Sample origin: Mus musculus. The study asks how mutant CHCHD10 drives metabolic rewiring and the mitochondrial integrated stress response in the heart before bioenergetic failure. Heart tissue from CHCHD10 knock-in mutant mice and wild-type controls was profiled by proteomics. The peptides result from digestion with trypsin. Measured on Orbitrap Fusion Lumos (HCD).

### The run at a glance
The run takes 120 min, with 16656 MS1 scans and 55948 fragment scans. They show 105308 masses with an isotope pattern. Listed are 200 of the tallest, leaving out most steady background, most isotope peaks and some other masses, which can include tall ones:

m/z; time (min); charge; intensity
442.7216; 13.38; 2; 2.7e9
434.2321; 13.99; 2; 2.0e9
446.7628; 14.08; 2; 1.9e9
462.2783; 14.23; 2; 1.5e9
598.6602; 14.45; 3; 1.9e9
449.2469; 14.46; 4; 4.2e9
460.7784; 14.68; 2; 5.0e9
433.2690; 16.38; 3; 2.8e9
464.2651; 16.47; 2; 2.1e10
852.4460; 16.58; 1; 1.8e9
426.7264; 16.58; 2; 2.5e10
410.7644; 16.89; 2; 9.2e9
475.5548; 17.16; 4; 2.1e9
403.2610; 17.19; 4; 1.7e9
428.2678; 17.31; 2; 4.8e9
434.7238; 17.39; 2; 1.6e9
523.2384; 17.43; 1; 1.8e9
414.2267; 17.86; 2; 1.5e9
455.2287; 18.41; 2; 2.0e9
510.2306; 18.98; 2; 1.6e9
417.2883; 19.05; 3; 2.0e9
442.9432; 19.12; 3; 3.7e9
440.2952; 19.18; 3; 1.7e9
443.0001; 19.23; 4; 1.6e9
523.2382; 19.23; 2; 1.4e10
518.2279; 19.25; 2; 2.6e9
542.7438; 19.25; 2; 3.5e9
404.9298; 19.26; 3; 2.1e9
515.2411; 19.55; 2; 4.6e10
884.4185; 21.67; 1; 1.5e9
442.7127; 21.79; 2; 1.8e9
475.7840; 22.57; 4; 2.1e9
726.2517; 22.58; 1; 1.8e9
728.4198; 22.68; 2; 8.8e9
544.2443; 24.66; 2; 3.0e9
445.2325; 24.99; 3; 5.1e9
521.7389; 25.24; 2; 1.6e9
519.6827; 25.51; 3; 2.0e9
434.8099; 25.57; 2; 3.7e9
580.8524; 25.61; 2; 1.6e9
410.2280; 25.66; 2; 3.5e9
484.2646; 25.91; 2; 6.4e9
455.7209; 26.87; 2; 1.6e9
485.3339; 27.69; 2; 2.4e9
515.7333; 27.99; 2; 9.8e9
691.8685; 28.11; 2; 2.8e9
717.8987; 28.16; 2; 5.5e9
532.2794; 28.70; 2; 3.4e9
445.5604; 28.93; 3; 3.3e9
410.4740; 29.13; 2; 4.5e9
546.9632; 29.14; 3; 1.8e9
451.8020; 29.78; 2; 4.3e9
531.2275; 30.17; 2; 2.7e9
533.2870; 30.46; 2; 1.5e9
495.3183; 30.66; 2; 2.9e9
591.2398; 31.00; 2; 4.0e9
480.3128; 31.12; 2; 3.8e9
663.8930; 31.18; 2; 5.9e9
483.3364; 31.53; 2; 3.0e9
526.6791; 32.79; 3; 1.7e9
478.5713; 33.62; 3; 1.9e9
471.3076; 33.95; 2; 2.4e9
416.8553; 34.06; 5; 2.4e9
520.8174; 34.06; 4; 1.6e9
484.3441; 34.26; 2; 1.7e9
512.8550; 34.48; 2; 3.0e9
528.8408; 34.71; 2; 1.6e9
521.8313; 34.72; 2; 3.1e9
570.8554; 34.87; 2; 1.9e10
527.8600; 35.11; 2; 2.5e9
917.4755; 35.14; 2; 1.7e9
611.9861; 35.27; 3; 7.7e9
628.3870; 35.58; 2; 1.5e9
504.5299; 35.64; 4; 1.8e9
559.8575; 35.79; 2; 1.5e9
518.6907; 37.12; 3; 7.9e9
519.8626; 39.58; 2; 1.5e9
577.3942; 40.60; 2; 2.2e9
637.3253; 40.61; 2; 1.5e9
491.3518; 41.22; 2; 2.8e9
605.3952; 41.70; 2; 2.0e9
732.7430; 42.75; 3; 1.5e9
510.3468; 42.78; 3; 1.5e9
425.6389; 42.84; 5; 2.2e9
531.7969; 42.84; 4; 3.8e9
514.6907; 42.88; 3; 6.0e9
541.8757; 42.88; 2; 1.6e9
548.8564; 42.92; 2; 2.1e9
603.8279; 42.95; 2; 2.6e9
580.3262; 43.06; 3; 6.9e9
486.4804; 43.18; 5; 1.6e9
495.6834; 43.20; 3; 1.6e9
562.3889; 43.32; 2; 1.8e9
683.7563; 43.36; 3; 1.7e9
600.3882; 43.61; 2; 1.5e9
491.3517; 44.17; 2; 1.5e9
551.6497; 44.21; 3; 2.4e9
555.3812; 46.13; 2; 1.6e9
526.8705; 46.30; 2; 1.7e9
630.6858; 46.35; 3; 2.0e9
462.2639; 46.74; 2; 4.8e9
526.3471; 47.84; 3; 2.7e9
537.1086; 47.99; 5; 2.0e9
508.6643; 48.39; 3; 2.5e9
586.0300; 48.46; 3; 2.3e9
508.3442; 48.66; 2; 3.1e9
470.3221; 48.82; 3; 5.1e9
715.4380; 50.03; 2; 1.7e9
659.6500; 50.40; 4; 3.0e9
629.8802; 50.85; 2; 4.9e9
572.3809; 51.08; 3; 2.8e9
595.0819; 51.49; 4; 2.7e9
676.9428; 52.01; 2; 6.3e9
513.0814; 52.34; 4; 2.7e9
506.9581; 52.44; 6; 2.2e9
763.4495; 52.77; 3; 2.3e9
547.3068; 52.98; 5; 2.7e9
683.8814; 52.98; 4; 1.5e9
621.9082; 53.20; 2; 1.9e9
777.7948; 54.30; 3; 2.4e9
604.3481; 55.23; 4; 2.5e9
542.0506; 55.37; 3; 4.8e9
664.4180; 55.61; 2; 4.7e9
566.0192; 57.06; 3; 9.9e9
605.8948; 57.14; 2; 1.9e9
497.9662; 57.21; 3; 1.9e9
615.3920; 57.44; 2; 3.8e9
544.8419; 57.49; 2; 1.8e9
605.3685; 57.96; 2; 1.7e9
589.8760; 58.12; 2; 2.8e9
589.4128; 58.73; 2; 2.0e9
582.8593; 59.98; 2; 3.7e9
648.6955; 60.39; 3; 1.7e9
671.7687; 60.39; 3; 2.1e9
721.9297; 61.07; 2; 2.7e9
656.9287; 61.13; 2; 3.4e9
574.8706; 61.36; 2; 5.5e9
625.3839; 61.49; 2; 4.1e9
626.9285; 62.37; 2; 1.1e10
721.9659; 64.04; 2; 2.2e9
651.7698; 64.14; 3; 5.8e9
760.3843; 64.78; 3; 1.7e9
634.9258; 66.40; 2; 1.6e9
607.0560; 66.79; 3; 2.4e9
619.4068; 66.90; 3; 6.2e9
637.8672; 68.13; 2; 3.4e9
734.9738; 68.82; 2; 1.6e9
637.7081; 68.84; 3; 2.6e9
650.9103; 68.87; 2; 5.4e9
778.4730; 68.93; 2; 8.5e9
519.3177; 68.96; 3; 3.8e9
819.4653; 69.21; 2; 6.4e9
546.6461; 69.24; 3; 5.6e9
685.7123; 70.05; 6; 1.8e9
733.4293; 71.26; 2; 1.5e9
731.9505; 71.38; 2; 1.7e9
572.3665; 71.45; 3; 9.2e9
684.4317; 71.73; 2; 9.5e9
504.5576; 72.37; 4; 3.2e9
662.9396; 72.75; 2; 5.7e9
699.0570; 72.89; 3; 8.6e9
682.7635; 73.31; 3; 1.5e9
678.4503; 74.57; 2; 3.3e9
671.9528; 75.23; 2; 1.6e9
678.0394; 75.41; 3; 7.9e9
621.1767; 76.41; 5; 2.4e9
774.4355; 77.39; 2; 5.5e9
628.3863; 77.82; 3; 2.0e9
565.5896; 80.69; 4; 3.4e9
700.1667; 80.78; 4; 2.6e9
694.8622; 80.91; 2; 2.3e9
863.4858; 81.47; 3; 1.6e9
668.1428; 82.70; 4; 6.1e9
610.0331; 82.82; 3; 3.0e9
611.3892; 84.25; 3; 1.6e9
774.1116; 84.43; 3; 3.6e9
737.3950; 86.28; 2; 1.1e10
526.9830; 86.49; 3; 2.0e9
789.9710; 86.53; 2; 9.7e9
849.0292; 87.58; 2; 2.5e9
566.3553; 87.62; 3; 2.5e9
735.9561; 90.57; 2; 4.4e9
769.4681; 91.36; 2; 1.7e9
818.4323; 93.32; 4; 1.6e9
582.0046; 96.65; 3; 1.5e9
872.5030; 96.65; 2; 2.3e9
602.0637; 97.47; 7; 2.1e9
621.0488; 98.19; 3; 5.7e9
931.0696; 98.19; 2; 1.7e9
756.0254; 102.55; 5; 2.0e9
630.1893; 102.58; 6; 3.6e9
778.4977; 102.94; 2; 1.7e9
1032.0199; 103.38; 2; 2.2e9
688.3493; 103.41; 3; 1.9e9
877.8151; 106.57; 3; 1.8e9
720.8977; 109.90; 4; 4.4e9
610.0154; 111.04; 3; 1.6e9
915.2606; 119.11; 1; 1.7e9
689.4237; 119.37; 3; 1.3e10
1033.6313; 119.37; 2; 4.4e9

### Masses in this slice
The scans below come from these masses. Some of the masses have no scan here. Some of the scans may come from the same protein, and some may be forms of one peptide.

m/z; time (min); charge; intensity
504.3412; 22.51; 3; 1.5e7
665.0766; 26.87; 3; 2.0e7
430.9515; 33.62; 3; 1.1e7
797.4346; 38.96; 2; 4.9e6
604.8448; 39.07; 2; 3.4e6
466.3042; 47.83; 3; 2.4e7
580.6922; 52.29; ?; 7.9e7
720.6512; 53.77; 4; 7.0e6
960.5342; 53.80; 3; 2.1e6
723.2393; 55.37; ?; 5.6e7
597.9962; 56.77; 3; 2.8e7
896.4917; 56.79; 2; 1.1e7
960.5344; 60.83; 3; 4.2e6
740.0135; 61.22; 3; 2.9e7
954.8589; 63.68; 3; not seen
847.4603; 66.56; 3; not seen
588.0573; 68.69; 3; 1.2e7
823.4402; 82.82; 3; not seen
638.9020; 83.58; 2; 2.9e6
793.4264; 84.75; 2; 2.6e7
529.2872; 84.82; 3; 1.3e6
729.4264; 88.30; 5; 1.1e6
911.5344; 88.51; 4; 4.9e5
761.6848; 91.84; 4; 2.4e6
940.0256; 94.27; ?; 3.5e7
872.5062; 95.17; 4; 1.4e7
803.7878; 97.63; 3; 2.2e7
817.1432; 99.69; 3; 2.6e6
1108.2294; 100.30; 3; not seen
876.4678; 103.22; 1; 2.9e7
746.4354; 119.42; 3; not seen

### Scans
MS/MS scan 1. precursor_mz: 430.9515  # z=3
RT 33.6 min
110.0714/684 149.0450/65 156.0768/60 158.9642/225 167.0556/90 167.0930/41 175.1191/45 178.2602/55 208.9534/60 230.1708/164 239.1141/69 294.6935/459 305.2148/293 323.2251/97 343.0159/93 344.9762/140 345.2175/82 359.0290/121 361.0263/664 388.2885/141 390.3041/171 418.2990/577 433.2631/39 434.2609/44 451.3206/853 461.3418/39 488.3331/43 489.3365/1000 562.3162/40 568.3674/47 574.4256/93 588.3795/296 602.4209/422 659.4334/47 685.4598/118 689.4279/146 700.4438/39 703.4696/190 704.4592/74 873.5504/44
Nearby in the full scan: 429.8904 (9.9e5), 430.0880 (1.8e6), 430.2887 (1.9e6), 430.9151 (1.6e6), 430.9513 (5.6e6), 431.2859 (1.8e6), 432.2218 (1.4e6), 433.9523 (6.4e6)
Call: unassigned

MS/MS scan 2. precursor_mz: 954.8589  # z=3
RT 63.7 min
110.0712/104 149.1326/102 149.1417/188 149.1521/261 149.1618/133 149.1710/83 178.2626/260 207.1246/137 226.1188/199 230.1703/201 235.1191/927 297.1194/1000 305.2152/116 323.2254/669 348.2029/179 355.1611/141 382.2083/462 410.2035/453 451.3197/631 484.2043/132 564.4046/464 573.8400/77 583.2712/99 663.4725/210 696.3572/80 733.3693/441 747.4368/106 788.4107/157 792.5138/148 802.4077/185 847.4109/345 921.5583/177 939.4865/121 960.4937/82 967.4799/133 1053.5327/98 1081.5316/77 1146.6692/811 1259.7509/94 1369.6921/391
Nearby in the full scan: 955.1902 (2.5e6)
Call: (tmtpro)-QGQIIN(-nh3)PSEDPHLPQEEVLK(tmtpro)
Probability correct: 20%
Runners-up: (tmtpro)-Q(-nh3)GQIINPSEDPHLPQEEVLK(tmtpro) (prob. 10%); (tmtpro)-QGQ(-nh3)IINPSEDPHLPQEEVLK(tmtpro) (prob. 10%)
Localization is not certain.
From: 2-oxoisovalerate dehydrogenase subunit alpha, mitochondrial (Bckdha, P50136), if the peptide is right
Fragment matches (top candidate): Imm-H at 110.0712, whole tag at 305.2152, PHL internal at 348.2029, PQE internal at 355.1611, y1 at 451.3197, PQEE internal at 484.2043, y2 at 564.4046, y7++ at 573.8400, PQEEV internal at 583.2712, y3 at 663.4725, PQEEVL internal at 696.3572, y10++ at 747.4368, y4 at 792.5138, b12++ at 802.4077, y5 at 921.5583, y7 at 1146.6692, y8 at 1259.7509, b10 at 1369.6921

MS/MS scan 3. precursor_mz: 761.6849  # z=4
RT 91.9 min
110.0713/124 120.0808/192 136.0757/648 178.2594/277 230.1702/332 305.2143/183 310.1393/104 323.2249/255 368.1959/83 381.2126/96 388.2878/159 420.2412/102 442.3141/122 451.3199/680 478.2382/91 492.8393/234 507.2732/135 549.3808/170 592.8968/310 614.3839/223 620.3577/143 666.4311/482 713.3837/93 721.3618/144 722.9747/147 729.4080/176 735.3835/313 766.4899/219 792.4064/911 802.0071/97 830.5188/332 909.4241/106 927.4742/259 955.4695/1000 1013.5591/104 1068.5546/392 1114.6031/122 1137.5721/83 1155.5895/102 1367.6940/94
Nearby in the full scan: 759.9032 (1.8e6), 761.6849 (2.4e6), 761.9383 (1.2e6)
Call: (tmtpro)-DSLDGYISTQGASLFSLTK(tmtpro)K(tmtpro)
Probability correct: 99%
Runners-up: none
From: Plasminogen (Plg, P20918)
Fragment matches: Imm-F at 120.0808, Imm-Y at 136.0757, whole tag at 305.2143, b1 at 420.2412, y2++ at 442.3141, y1 at 451.3199, y3++ at 492.8393, b2 at 507.2732, y4++ at 549.3808, y5++ at 592.8968, b3 at 620.3577, y6++ at 666.4311, y7++ at 722.9747, b4 at 735.3835, y8++ at 766.4899, b5 at 792.4064, y9++ at 802.0071, y10++ at 830.5188, a6 at 927.4742, b6 at 955.4695, b7 at 1068.5546, b8-H2O at 1137.5721, b8 at 1155.5895

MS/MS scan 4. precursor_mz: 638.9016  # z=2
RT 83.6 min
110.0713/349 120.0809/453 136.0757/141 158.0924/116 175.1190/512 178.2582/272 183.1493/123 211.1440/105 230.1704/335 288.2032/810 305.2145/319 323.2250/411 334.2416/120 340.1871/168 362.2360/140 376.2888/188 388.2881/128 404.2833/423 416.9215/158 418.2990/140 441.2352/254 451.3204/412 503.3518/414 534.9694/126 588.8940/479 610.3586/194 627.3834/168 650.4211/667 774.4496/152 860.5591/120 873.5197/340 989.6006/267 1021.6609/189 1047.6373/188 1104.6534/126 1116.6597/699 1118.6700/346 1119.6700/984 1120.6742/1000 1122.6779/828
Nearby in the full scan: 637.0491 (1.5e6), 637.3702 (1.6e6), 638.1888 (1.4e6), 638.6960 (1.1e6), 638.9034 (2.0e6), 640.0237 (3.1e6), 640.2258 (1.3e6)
Call: (tmtpro)-VVFPLELR
Probability correct: 99%
Runners-up: none
From: Ubiquitin carboxyl-terminal hydrolase 12 (Usp12, Q9D9M2) (or a close relative)
Fragment matches: Imm-F at 120.0809, y1-NH3 at 158.0924, y1 at 175.1190, y2 at 288.2032, whole tag at 305.2145, PLE internal at 340.1871, a1 at 376.2888, b1 at 404.2833, b2 at 503.3518, y5-NH3 at 610.3586, y5 at 627.3834, b3 at 650.4211, y6 at 774.4496, b5 at 860.5591, y7 at 873.5197, b6 at 989.6006

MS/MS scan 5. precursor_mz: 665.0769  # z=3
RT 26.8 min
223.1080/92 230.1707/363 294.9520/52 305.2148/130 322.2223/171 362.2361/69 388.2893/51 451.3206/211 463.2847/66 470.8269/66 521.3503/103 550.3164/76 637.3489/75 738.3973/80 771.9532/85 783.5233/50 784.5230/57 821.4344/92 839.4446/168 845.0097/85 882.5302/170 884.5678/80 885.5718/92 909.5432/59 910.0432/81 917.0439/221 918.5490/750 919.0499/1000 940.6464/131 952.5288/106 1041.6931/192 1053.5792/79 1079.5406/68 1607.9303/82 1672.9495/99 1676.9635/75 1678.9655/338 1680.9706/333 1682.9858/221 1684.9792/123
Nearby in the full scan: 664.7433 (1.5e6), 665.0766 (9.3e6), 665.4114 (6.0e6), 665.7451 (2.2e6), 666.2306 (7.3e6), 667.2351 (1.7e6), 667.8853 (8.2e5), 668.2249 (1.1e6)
Call: (tmtpro)-GTSSTTITGK(tmtpro)K(tmtpro)
Probability correct: 99%
Runners-up: none
From: Plasminogen (Plg, P20918)
Fragment matches: whole tag at 305.2148, b1 at 362.2361, y1 at 451.3206, b2 at 463.2847, y3++ at 470.8269, y4++ at 521.3503, b3 at 550.3164, b4 at 637.3489, b5 at 738.3973, b10++ at 771.9532, b6-H2O at 821.4344, b6 at 839.4446, y3 at 940.6464, b7 at 952.5288, y4 at 1041.6931, b8 at 1053.5792

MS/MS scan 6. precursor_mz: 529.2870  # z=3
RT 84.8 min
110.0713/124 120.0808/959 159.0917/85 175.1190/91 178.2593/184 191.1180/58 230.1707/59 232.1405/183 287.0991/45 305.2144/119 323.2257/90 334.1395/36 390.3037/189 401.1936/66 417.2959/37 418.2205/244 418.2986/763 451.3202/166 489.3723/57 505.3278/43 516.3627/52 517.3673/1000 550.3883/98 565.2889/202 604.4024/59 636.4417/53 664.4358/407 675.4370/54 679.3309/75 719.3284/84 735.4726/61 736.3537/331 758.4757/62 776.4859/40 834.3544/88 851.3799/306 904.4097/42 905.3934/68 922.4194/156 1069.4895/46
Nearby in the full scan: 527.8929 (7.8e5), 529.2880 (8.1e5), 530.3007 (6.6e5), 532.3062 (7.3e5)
Call: (tmtpro)-IVFADGNFWGR
Probability correct: 99%
Runners-up: none
From: Ornithine aminotransferase, mitochondrial (Oat, P29758)
Fragment matches: Imm-F at 120.0808, Imm-W at 159.0917, y1 at 175.1190, y2 at 232.1405, DGN internal at 287.0991, whole tag at 305.2144, FAD internal at 334.1395, a1 at 390.3037, y3-NH3 at 401.1936, y3 at 418.2205, b1 at 418.2986, a2 at 489.3723, b2 at 517.3673, y4 at 565.2889, a3 at 636.4417, b3 at 664.4358, y5 at 679.3309, y6-NH3 at 719.3284, b4 at 735.4726, y6 at 736.3537, y7-NH3 at 834.3544, y7 at 851.3799, y8-H2O at 904.4097, y8-NH3 at 905.3934, y8 at 922.4194, y9 at 1069.4895

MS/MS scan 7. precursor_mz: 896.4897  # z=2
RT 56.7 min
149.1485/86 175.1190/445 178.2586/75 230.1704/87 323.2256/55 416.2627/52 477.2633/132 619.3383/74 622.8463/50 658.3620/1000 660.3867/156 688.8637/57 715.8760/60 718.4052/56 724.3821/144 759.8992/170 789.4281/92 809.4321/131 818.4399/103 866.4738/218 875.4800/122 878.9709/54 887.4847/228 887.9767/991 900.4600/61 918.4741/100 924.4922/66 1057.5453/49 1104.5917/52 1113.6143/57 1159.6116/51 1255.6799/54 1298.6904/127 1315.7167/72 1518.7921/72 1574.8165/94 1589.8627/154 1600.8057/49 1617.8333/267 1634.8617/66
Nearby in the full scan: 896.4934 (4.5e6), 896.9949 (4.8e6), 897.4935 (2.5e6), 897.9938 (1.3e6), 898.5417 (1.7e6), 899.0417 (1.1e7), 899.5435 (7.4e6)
Call: (tmtpro)-GDAAVREELMAAVR
Probability correct: 99%
Runners-up: none
From: 26S proteasome non-ATPase regulatory subunit 6 (Psmd6, Q99JI4)
Fragment matches: y1 at 175.1190, y4 at 416.2627, b2 at 477.2633, b4 at 619.3383, y11++ at 622.8463, y12++ at 658.3620, y6 at 660.3867, b10++ at 688.8637, y13++ at 715.8760, b5 at 718.4052, b11++ at 724.3821, b12++ at 759.8992, y7 at 789.4281, b13++ at 809.4321, precursor-H2O++ at 887.4847, precursor-NH3++ at 887.9767, y8-H2O at 900.4600, y8 at 918.4741, y9-NH3 at 1057.5453, y12-NH3 at 1298.6904, y12 at 1315.7167, b12 at 1518.7921

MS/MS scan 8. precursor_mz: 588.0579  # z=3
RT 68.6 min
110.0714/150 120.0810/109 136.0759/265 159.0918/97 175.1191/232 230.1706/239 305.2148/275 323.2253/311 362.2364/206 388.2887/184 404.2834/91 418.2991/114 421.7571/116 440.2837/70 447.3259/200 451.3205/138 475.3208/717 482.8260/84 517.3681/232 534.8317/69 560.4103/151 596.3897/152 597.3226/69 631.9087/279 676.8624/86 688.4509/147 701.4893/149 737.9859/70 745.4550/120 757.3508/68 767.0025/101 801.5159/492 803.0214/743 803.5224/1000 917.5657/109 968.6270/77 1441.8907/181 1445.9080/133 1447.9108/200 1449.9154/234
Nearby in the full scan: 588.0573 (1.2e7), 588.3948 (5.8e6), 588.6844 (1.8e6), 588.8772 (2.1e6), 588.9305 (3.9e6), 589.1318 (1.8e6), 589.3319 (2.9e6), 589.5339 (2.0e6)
Call: (tmtpro)-GK(tmtpro)GLLNAIVIR
Probability correct: 90%
Runners-up: none
From: Ornithine aminotransferase, mitochondrial (Oat, P29758)
Fragment matches: y1 at 175.1191, whole tag at 305.2148, b1 at 362.2364, b4++ at 482.8260, b6++ at 596.3897, b7++ at 631.9087, b8++ at 688.4509, b9++ at 737.9859, y9 at 968.6270

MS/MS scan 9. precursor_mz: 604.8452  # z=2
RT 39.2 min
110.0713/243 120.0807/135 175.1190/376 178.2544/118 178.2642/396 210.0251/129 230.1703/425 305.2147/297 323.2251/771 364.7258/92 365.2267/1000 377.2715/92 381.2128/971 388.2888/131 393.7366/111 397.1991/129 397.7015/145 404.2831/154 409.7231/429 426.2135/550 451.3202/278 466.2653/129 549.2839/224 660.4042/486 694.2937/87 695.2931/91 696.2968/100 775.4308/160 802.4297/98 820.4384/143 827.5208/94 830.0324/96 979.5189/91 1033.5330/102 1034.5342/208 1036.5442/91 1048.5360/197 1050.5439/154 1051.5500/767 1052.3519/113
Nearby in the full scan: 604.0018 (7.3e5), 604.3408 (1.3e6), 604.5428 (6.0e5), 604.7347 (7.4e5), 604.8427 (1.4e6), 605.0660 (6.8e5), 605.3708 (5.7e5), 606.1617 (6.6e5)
Call: (tmtpro)-EDLSALTR
Probability correct: 45%
Runners-up: (tmtpro)-EDIASLTR (prob. 30%)
More than one peptide fits the precursor and some of the fragments.
Fragment matches (top candidate): y1 at 175.1190, whole tag at 305.2147, b2 at 549.2839, y6 at 660.4042, y7 at 775.4308, b5-H2O at 802.4297, b5 at 820.4384

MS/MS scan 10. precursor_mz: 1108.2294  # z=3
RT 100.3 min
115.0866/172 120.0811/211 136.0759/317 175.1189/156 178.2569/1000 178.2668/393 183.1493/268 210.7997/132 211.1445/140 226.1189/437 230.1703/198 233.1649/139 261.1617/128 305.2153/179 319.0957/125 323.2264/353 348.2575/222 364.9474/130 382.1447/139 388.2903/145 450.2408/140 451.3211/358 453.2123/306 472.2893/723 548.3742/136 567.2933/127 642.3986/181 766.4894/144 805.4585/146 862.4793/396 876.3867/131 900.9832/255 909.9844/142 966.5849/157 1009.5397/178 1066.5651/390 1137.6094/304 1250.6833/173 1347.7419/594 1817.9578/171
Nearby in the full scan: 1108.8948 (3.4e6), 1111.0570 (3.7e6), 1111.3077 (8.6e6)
Call: not identified

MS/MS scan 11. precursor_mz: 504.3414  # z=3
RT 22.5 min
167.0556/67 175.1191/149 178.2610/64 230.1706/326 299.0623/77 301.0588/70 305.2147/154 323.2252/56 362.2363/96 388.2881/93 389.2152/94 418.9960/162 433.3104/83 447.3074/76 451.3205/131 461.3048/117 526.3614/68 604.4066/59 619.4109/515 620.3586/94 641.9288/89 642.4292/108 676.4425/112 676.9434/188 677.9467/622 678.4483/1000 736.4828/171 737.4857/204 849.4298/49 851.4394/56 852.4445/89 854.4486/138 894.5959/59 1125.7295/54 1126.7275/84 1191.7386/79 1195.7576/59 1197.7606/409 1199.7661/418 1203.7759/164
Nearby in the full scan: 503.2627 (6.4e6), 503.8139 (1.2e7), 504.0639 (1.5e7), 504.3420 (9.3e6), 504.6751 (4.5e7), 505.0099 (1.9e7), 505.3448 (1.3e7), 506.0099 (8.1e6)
Call: no confident match

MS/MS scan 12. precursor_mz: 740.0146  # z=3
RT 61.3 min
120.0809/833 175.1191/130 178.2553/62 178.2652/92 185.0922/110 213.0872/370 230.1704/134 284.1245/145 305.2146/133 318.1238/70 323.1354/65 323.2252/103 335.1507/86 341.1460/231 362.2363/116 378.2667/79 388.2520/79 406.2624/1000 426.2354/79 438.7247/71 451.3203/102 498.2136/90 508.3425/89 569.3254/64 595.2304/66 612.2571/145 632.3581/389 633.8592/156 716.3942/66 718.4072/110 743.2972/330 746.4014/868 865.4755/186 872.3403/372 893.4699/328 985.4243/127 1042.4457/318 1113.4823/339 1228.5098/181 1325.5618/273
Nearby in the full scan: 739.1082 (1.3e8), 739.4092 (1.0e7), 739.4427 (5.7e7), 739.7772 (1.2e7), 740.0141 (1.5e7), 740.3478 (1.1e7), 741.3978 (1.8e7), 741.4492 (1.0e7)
Call: (tmtpro)-TPENFPDAGLEMNYC(cam)R
Probability correct: 99%
Runners-up: none
From: Plasminogen (Plg, P20918)
Fragment matches: Imm-F at 120.0809, y1 at 175.1191, PD-CO internal at 185.0922, PD internal at 213.0872, PDA internal at 284.1245, whole tag at 305.2146, y2-NH3 at 318.1238, PEN-H2O internal at 323.1354, y2 at 335.1507, PEN internal at 341.1460, a1 at 378.2667, b1 at 406.2624, y3 at 498.2136, y4-NH3 at 595.2304, y4 at 612.2571, b3 at 632.3581, a4 at 718.4072, y5 at 743.2972, b4 at 746.4014, a5 at 865.4755, y6 at 872.3403, b5 at 893.4699, y7 at 985.4243, y8 at 1042.4457, y9 at 1113.4823, y10 at 1228.5098, y11 at 1325.5618

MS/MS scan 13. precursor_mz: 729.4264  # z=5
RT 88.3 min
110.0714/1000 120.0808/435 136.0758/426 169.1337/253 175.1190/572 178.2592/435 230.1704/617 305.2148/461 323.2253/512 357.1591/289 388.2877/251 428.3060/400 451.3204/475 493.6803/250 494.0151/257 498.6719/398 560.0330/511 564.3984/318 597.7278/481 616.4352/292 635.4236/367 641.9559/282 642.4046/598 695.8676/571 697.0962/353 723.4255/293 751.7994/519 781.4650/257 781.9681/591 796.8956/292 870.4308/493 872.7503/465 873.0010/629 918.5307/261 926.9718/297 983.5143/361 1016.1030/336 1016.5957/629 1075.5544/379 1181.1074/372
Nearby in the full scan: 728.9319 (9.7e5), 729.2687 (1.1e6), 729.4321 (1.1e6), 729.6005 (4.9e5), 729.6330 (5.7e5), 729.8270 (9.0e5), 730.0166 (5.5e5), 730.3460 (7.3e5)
Call: (tmtpro)-K(tmtpro)LK(tmtpro)PNPSLLFSDVYQEMPAQLRR
Probability correct: 90%
Runners-up: none
From: 2-oxoisovalerate dehydrogenase subunit alpha, mitochondrial (Bckdha, P50136)
Fragment matches: Imm-F at 120.0808, Imm-Y at 136.0758, y1 at 175.1190, whole tag at 305.2148, b3+++ at 428.3060, b5+++ at 498.6719, b7+++ at 560.0330, b8+++ at 597.7278, b9+++ at 635.4236, b3++ at 641.9559, y11++ at 695.8676, y6-NH3 at 723.4255, b12+++ at 751.7994, y13++ at 796.8956, y14++ at 870.4308, y15++ at 926.9718, y16++ at 983.5143, y18++ at 1075.5544, y20++ at 1181.1074

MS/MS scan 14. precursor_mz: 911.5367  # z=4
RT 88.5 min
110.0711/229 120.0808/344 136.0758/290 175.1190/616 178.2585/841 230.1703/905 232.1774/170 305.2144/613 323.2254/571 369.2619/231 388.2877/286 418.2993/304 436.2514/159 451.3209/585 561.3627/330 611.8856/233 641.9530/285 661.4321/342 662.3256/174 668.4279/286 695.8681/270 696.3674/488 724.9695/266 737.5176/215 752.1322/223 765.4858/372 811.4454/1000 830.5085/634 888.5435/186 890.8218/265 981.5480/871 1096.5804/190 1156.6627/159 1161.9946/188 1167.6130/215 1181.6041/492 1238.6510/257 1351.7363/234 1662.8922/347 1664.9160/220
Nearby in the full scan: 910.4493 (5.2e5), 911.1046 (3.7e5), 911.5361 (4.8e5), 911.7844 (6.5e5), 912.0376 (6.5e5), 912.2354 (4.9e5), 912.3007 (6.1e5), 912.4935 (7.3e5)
The same neutral mass as scan 13, in a different charge state and at about the same time. Recurring here: scan 13's b3++, y1 and y11++.
Call: (tmtpro)-K(tmtpro)LK(tmtpro)PNPSLLFSDVYQEMPAQLRR
Probability correct: 60%
Runners-up: none
From: 2-oxoisovalerate dehydrogenase subunit alpha, mitochondrial (Bckdha, P50136), if the peptide is right
Fragment matches: Imm-F at 120.0808, Imm-Y at 136.0758, y1 at 175.1190, whole tag at 305.2144, b1++ at 369.2619, y7++ at 436.2514, b3++ at 641.9530, y11++ at 695.8681, b1 at 737.5176
Likely also present: (tmtpro)-K(tmtpro)VLGDTLLTK(tmtpro)PVDIAADGLPSPNQLR, 4+, precursor 911.79. Ions: y7 at 811.4454, y9 at 981.5480, y10 at 1096.5804, y11 at 1167.6130, y12 at 1238.6510, y13 at 1351.7363, y16 at 1662.8922

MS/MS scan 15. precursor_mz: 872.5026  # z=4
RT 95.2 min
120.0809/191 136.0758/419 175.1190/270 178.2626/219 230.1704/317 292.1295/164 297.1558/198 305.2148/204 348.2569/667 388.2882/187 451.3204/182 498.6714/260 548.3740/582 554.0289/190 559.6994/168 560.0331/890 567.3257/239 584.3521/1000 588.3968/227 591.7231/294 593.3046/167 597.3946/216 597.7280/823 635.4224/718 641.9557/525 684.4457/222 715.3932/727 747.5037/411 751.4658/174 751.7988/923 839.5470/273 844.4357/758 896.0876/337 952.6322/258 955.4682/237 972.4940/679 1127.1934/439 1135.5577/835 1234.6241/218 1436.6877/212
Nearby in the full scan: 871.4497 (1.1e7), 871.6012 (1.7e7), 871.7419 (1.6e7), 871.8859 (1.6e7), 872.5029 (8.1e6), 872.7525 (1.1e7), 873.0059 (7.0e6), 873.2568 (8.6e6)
Compared with scan 13, the neutral mass is about 156.11 Da lighter. Shared peaks include that scan's b3++, b5+++, b7+++, b8+++, b9+++, b12+++ and y1.
Call: (tmtpro)-K(tmtpro)LK(tmtpro)PNPSLLFSDVYQEMPAQLR
Probability correct: 99%
Runners-up: none
From: 2-oxoisovalerate dehydrogenase subunit alpha, mitochondrial (Bckdha, P50136)
Fragment matches: Imm-F at 120.0809, Imm-Y at 136.0758, y1 at 175.1190, YQ internal at 292.1295, PAQ internal at 297.1558, whole tag at 305.2148, b5+++ at 498.6714, b7+++ at 560.0331, y5-NH3 at 567.3257, y5 at 584.3521, b8+++ at 597.7280, b9+++ at 635.4224, b3++ at 641.9557, b10+++ at 684.4457, y6 at 715.3932, b5++ at 747.5037, b12+++ at 751.7988, b7++ at 839.5470, y7 at 844.4357, b8++ at 896.0876, b9++ at 952.6322, y8-NH3 at 955.4682, y8 at 972.4940, b12++ at 1127.1934, y9 at 1135.5577, y10 at 1234.6241, y12 at 1436.6877

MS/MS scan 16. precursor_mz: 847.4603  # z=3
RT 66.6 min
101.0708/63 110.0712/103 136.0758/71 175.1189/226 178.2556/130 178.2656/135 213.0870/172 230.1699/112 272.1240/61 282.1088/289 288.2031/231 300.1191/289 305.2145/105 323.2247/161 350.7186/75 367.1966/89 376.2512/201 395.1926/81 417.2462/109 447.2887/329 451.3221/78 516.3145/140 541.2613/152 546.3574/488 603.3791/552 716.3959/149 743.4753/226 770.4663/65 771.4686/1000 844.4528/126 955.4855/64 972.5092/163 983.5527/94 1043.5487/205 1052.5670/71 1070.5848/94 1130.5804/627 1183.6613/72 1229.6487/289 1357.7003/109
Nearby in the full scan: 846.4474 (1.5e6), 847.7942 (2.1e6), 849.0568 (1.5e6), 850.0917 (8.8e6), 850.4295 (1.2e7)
Call: (tmtpro)-AAVGPAPDSLQVSAQQAEVELR
Probability correct: 99%
Runners-up: none
From: Rab-interacting lysosomal protein (Rilp, Q5ND29)
Fragment matches: Imm-Q at 101.0708, y1 at 175.1189, PD internal at 213.0870, PDS-H2O internal at 282.1088, y2 at 288.2031, PDS internal at 300.1191, whole tag at 305.2145, b1 at 376.2512, y3 at 417.2462, b2 at 447.2887, y4 at 516.3145, PDSLQ internal at 541.2613, b3 at 546.3574, b4 at 603.3791, y6 at 716.3959, a6 at 743.4753, b6 at 771.4686, y7 at 844.4528, y8-NH3 at 955.4855, y8 at 972.5092, b8 at 983.5527, y9 at 1043.5487, b9-H2O at 1052.5670, b9 at 1070.5848, y10 at 1130.5804, b10 at 1183.6613, y11 at 1229.6487, y12 at 1357.7003

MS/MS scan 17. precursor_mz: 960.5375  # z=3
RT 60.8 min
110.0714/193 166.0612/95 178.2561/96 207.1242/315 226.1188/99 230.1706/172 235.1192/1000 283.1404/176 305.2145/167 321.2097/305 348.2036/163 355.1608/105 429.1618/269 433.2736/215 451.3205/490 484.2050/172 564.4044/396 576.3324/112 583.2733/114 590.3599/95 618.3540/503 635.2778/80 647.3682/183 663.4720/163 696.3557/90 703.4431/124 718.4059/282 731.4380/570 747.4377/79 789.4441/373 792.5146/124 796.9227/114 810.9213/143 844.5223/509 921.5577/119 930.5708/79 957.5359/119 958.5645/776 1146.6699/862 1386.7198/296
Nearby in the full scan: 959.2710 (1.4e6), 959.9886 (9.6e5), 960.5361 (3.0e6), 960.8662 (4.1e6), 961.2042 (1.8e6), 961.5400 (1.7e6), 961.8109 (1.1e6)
Call: (tmtpro)-QGQIINPSEDPHLPQEEVLK(tmtpro)
Probability correct: 90%
Runners-up: none
From: 2-oxoisovalerate dehydrogenase subunit alpha, mitochondrial (Bckdha, P50136)
Fragment matches: Imm-H at 110.0714, PH-CO internal at 207.1242, PQ internal at 226.1188, PH internal at 235.1192, whole tag at 305.2145, PHL internal at 348.2036, PQE internal at 355.1608, PSED internal at 429.1618, b1 at 433.2736, y1 at 451.3205, PQEE internal at 484.2050, y2 at 564.4044, PQEEV internal at 583.2733, a3 at 590.3599, b3 at 618.3540, y3 at 663.4720, PQEEVL internal at 696.3557, a4 at 703.4431, b4 at 731.4380, y10++ at 747.4377, y4 at 792.5146, b12++ at 810.9213, b5 at 844.5223, y5 at 921.5577, a6 at 930.5708, b6 at 958.5645, y7 at 1146.6699, b10 at 1386.7198

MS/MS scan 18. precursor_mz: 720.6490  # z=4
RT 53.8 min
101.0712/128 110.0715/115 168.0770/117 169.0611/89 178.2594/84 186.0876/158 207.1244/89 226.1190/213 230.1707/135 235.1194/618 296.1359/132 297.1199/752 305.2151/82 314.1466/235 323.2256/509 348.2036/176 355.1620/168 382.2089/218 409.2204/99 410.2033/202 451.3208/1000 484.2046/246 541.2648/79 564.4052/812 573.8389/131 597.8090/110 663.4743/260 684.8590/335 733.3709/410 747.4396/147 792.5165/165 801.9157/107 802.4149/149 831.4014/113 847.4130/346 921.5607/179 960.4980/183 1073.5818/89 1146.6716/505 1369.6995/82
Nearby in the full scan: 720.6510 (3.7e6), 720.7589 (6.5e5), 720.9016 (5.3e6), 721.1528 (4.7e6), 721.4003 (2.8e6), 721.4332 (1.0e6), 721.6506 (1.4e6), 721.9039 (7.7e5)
The same neutral mass as scan 17, at another charge, but 7 min earlier. The peaks in common include scan 17's y1, y2, y3, y4, y5, y7 and y10++.
Call: (tmtpro)-QGQIINPSEDPHLPQEEVLK(tmtpro)
Probability correct: 90%
Runners-up: none
From: 2-oxoisovalerate dehydrogenase subunit alpha, mitochondrial (Bckdha, P50136)
Fragment matches: Imm-Q at 101.0712, Imm-H at 110.0715, whole tag at 305.2151, PHL internal at 348.2036, PQE internal at 355.1620, y1 at 451.3208, PQEE internal at 484.2046, y2 at 564.4052, y7++ at 573.8389, y3 at 663.4743, y10++ at 747.4396, y4 at 792.5165, b12-H2O++ at 801.9157, b12-NH3++ at 802.4149, y5 at 921.5607, y7 at 1146.6716, b10-NH3 at 1369.6995

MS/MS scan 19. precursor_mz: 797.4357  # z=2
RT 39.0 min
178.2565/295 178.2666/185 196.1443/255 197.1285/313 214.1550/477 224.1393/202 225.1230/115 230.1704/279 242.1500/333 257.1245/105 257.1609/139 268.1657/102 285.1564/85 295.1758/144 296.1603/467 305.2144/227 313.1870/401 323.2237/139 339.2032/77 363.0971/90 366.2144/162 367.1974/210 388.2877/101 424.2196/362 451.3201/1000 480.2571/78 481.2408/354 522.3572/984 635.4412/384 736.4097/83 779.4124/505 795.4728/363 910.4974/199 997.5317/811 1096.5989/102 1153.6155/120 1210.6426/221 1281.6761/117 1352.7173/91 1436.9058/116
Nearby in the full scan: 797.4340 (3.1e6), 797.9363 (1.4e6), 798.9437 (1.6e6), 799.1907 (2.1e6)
Call: QLAAGGVSDC(cam)LAK(tmtpro)
Probability correct: 99%
Runners-up: none
From: Plasminogen (Plg, P20918)
Fragment matches: a2 at 214.1550, b2-H2O at 224.1393, b2-NH3 at 225.1230, b2 at 242.1500, AAGG internal at 257.1245, AGGV internal at 285.1564, b3-H2O at 295.1758, b3-NH3 at 296.1603, whole tag at 305.2144, b3 at 313.1870, SDC(cam) internal at 363.0971, b4-H2O at 366.2144, b4-NH3 at 367.1974, b5-NH3 at 424.2196, y1 at 451.3201, b6-H2O at 480.2571, b6-NH3 at 481.2408, y2 at 522.3572, y3 at 635.4412, y4 at 795.4728, y5 at 910.4974, y6 at 997.5317, y7 at 1096.5989, y8 at 1153.6155, y9 at 1210.6426, y10 at 1281.6761, y11 at 1352.7173

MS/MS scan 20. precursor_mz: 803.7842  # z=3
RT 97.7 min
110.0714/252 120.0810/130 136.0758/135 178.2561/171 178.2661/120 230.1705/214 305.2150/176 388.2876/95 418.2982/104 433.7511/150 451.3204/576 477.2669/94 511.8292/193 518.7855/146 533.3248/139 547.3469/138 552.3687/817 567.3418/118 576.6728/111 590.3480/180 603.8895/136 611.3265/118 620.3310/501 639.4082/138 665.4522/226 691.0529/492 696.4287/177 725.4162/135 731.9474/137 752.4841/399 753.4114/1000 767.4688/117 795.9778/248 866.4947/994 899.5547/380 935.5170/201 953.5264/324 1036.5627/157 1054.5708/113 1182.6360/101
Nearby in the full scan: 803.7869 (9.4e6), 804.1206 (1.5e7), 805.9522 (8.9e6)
Call: (tmtpro)-LDGYISTQGASLFSLTK(tmtpro)
Probability correct: 90%
Runners-up: none
From: Plasminogen (Plg, P20918)
Fragment matches: Imm-F at 120.0810, Imm-Y at 136.0758, whole tag at 305.2150, b1 at 418.2982, y1 at 451.3204, b2 at 533.3248, y2 at 552.3687, b3 at 590.3480, y3 at 665.4522, a4 at 725.4162, y4 at 752.4841, b4 at 753.4114, b5 at 866.4947, y5 at 899.5547, b6-H2O at 935.5170, b6 at 953.5264, b7-H2O at 1036.5627, b7 at 1054.5708, b8 at 1182.6360

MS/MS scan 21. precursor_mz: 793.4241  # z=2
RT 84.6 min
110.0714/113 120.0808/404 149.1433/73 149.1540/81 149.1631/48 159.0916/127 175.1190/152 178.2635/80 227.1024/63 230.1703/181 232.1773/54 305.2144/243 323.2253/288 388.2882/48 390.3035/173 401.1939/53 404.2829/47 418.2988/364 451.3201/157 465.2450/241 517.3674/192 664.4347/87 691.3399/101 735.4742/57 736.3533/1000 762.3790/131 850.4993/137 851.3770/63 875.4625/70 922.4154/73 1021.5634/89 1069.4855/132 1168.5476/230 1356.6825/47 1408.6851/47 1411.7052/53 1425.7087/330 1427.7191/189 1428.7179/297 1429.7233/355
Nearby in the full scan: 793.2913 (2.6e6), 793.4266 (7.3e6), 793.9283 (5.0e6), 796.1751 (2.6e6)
The same neutral mass as scan 6, at another charge and at about the same time. The peaks in common include that scan's b2, b3, b4, y1, y6, y7, y8 and y9.
Call: (tmtpro)-IVFADGNFWGR
Probability correct: 99%
Runners-up: none
From: Ornithine aminotransferase, mitochondrial (Oat, P29758)
Fragment matches: Imm-F at 120.0808, Imm-W at 159.0916, y1 at 175.1190, whole tag at 305.2144, a1 at 390.3035, y3-NH3 at 401.1939, b1 at 418.2988, b2 at 517.3674, b3 at 664.4347, b4 at 735.4742, y6 at 736.3533, b5 at 850.4993, y7 at 851.3770, y8 at 922.4154, b7 at 1021.5634, y9 at 1069.4855, y10 at 1168.5476

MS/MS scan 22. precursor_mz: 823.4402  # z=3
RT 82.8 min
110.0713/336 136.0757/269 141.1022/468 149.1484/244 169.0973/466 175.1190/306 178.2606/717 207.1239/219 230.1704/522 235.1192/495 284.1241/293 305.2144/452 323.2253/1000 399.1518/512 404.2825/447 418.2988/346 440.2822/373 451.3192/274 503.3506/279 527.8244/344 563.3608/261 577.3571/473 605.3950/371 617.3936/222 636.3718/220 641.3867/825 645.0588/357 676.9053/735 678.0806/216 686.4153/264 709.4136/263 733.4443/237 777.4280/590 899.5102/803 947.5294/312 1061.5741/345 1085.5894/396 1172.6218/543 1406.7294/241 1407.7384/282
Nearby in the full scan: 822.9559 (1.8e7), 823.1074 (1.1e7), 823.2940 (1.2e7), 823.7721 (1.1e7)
Call: (tmtpro)-VVGGC(cam)VANPHSWPWQISLR picked at isotope +1
Probability correct: 99%
Runners-up: none
From: Plasminogen (Plg, P20918)
Fragment matches: Imm-H at 110.0713, y1 at 175.1190, whole tag at 305.2144, b1 at 404.2825, b2 at 503.3506, b4 at 617.3936, b5 at 777.4280, y7 at 899.5102, b7 at 947.5294, b8 at 1061.5741, y8 at 1085.5894, y9 at 1172.6218, y11 at 1406.7294, y11 13C at 1407.7384

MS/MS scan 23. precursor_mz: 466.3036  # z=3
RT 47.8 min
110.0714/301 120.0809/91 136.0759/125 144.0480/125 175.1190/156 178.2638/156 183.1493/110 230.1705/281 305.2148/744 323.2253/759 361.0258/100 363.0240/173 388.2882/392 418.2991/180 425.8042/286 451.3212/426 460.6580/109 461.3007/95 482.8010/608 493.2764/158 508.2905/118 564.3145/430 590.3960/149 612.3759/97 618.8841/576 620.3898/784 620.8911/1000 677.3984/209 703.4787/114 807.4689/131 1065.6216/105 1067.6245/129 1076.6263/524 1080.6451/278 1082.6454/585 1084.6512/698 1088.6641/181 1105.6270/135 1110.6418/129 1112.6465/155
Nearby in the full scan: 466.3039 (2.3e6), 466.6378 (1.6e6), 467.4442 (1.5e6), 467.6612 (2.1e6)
Call: (tmtpro)-MGAILRK(tmtpro)
Probability correct: 90%
Runners-up: none
From: Ornithine aminotransferase, mitochondrial (Oat, P29758)
Fragment matches: whole tag at 305.2148, y1 at 451.3212, b2 at 493.2764, b3 at 564.3145, y2-NH3 at 590.3960, b4 at 677.3984, y3-NH3 at 703.4787

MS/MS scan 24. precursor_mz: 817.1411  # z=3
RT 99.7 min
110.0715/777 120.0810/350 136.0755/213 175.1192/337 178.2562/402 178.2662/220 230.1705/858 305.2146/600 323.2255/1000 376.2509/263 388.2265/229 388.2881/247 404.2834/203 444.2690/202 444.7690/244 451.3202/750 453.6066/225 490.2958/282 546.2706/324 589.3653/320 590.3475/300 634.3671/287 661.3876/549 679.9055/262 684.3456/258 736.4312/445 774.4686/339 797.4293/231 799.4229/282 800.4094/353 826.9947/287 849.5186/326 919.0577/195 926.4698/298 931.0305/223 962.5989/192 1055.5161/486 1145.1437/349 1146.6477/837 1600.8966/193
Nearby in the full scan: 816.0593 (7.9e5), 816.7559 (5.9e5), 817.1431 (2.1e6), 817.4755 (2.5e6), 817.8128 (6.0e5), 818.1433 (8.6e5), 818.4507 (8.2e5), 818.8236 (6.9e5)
Call: (tmtpro)-ANVFLLK(tmtpro)EELAYFQR
Probability correct: 99%
Runners-up: none
From: Rab-interacting lysosomal protein (Rilp, Q5ND29)
Fragment matches: Imm-F at 120.0810, Imm-Y at 136.0755, y1 at 175.1192, whole tag at 305.2146, b1 at 376.2509, b2 at 490.2958, b3 at 589.3653, y5 at 684.3456, b4 at 736.4312, y6 at 797.4293, b9++ at 826.9947, b5 at 849.5186, b11++ at 919.0577, y7 at 926.4698, y12++ at 931.0305, b6 at 962.5989, y8 at 1055.5161, y10 at 1600.8966

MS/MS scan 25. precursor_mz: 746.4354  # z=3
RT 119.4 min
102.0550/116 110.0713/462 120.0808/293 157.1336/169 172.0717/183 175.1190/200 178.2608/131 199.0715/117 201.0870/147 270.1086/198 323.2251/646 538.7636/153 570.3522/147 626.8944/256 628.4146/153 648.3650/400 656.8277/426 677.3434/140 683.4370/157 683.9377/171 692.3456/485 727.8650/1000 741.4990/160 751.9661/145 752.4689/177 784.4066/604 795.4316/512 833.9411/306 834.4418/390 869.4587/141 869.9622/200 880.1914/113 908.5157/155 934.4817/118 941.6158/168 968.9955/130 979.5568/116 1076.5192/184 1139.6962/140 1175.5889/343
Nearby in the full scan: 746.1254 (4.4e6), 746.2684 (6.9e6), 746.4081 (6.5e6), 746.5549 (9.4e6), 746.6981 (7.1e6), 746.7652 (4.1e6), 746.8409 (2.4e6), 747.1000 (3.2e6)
Call: (tmtpro)-QSGAFLATSESLILQLVR
Probability correct: 90%
Runners-up: none
From: Isochorismatase domain-containing protein 2A (Isoc2a, P85094)
Fragment matches: Imm-E at 102.0550, Imm-F at 120.0808, y1 at 175.1190, y5 at 628.4146, b4 at 648.3650, y6 at 741.4990, b5 at 795.4316, b6 at 908.5157, y8 at 941.6158, b7 at 979.5568

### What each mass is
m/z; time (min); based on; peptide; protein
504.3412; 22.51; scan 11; unassigned; -
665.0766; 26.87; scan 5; (tmtpro)-GTSSTTITGK(tmtpro)K(tmtpro); Plg
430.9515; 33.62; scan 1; unassigned; -
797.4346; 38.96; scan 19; QLAAGGVSDC(cam)LAK(tmtpro); Plg
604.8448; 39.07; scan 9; (tmtpro)-EDLSALTR (only a guess); -
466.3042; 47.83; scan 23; (tmtpro)-MGAILRK(tmtpro); Oat
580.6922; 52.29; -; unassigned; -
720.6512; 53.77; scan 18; (tmtpro)-QGQIINPSEDPHLPQEEVLK(tmtpro); Bckdha
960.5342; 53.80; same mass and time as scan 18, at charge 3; (tmtpro)-QGQIINPSEDPHLPQEEVLK(tmtpro); Bckdha
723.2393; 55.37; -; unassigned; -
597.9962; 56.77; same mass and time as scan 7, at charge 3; (tmtpro)-GDAAVREELMAAVR; Psmd6
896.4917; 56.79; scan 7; (tmtpro)-GDAAVREELMAAVR; Psmd6
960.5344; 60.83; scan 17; (tmtpro)-QGQIINPSEDPHLPQEEVLK(tmtpro); Bckdha
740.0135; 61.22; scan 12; (tmtpro)-TPENFPDAGLEMNYC(cam)R; Plg
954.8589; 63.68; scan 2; (tmtpro)-QGQIIN(-nh3)PSEDPHLPQEEVLK(tmtpro) (only a guess); Bckdha, if the peptide is right
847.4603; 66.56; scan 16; (tmtpro)-AAVGPAPDSLQVSAQQAEVELR; Rilp
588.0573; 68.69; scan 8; (tmtpro)-GK(tmtpro)GLLNAIVIR; Oat
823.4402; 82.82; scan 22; (tmtpro)-VVGGC(cam)VANPHSWPWQISLR picked at isotope +1; Plg
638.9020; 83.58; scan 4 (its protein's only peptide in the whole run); (tmtpro)-VVFPLELR; Usp12 (or a close relative) (rests on one peptide)
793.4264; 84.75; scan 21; (tmtpro)-IVFADGNFWGR; Oat
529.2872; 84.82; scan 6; (tmtpro)-IVFADGNFWGR; Oat
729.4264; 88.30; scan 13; (tmtpro)-K(tmtpro)LK(tmtpro)PNPSLLFSDVYQEMPAQLRR; Bckdha
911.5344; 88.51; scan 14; (tmtpro)-K(tmtpro)LK(tmtpro)PNPSLLFSDVYQEMPAQLRR (uncertain); Bckdha, if the peptide is right
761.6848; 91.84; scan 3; (tmtpro)-DSLDGYISTQGASLFSLTK(tmtpro)K(tmtpro); Plg
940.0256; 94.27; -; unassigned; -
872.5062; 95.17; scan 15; (tmtpro)-K(tmtpro)LK(tmtpro)PNPSLLFSDVYQEMPAQLR; Bckdha
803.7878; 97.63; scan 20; (tmtpro)-LDGYISTQGASLFSLTK(tmtpro); Plg
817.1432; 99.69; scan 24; (tmtpro)-ANVFLLK(tmtpro)EELAYFQR; Rilp
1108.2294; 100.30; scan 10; unassigned; -
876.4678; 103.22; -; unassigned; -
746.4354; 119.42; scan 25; (tmtpro)-QSGAFLATSESLILQLVR; Isoc2a

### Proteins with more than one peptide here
- Scans 3, 5, 12, 19, 20 and 22: 6 peptides of Plasminogen (Plg, P20918). These scans cover residues 20-52, 387-397, 412-427 and 582-600 of its 812 residues.
- Scans 6, 8, 21 and 23: 3 peptides of Ornithine aminotransferase, mitochondrial (Oat, P29758). These scans cover residues 170-180, 352-358 and 373-383 of its 439 residues.
- Scans 13, 15, 17 and 18: 3 peptides of 2-oxoisovalerate dehydrogenase subunit alpha, mitochondrial (Bckdha, P50136). These scans cover residues 82-101 and 397-419 of its 442 residues. Scans 2 and 14 may belong here too.
- Scans 16 and 24: 2 peptides of Rab-interacting lysosomal protein (Rilp, Q5ND29). These scans cover residues 67-88 and 239-253 of its 369 residues.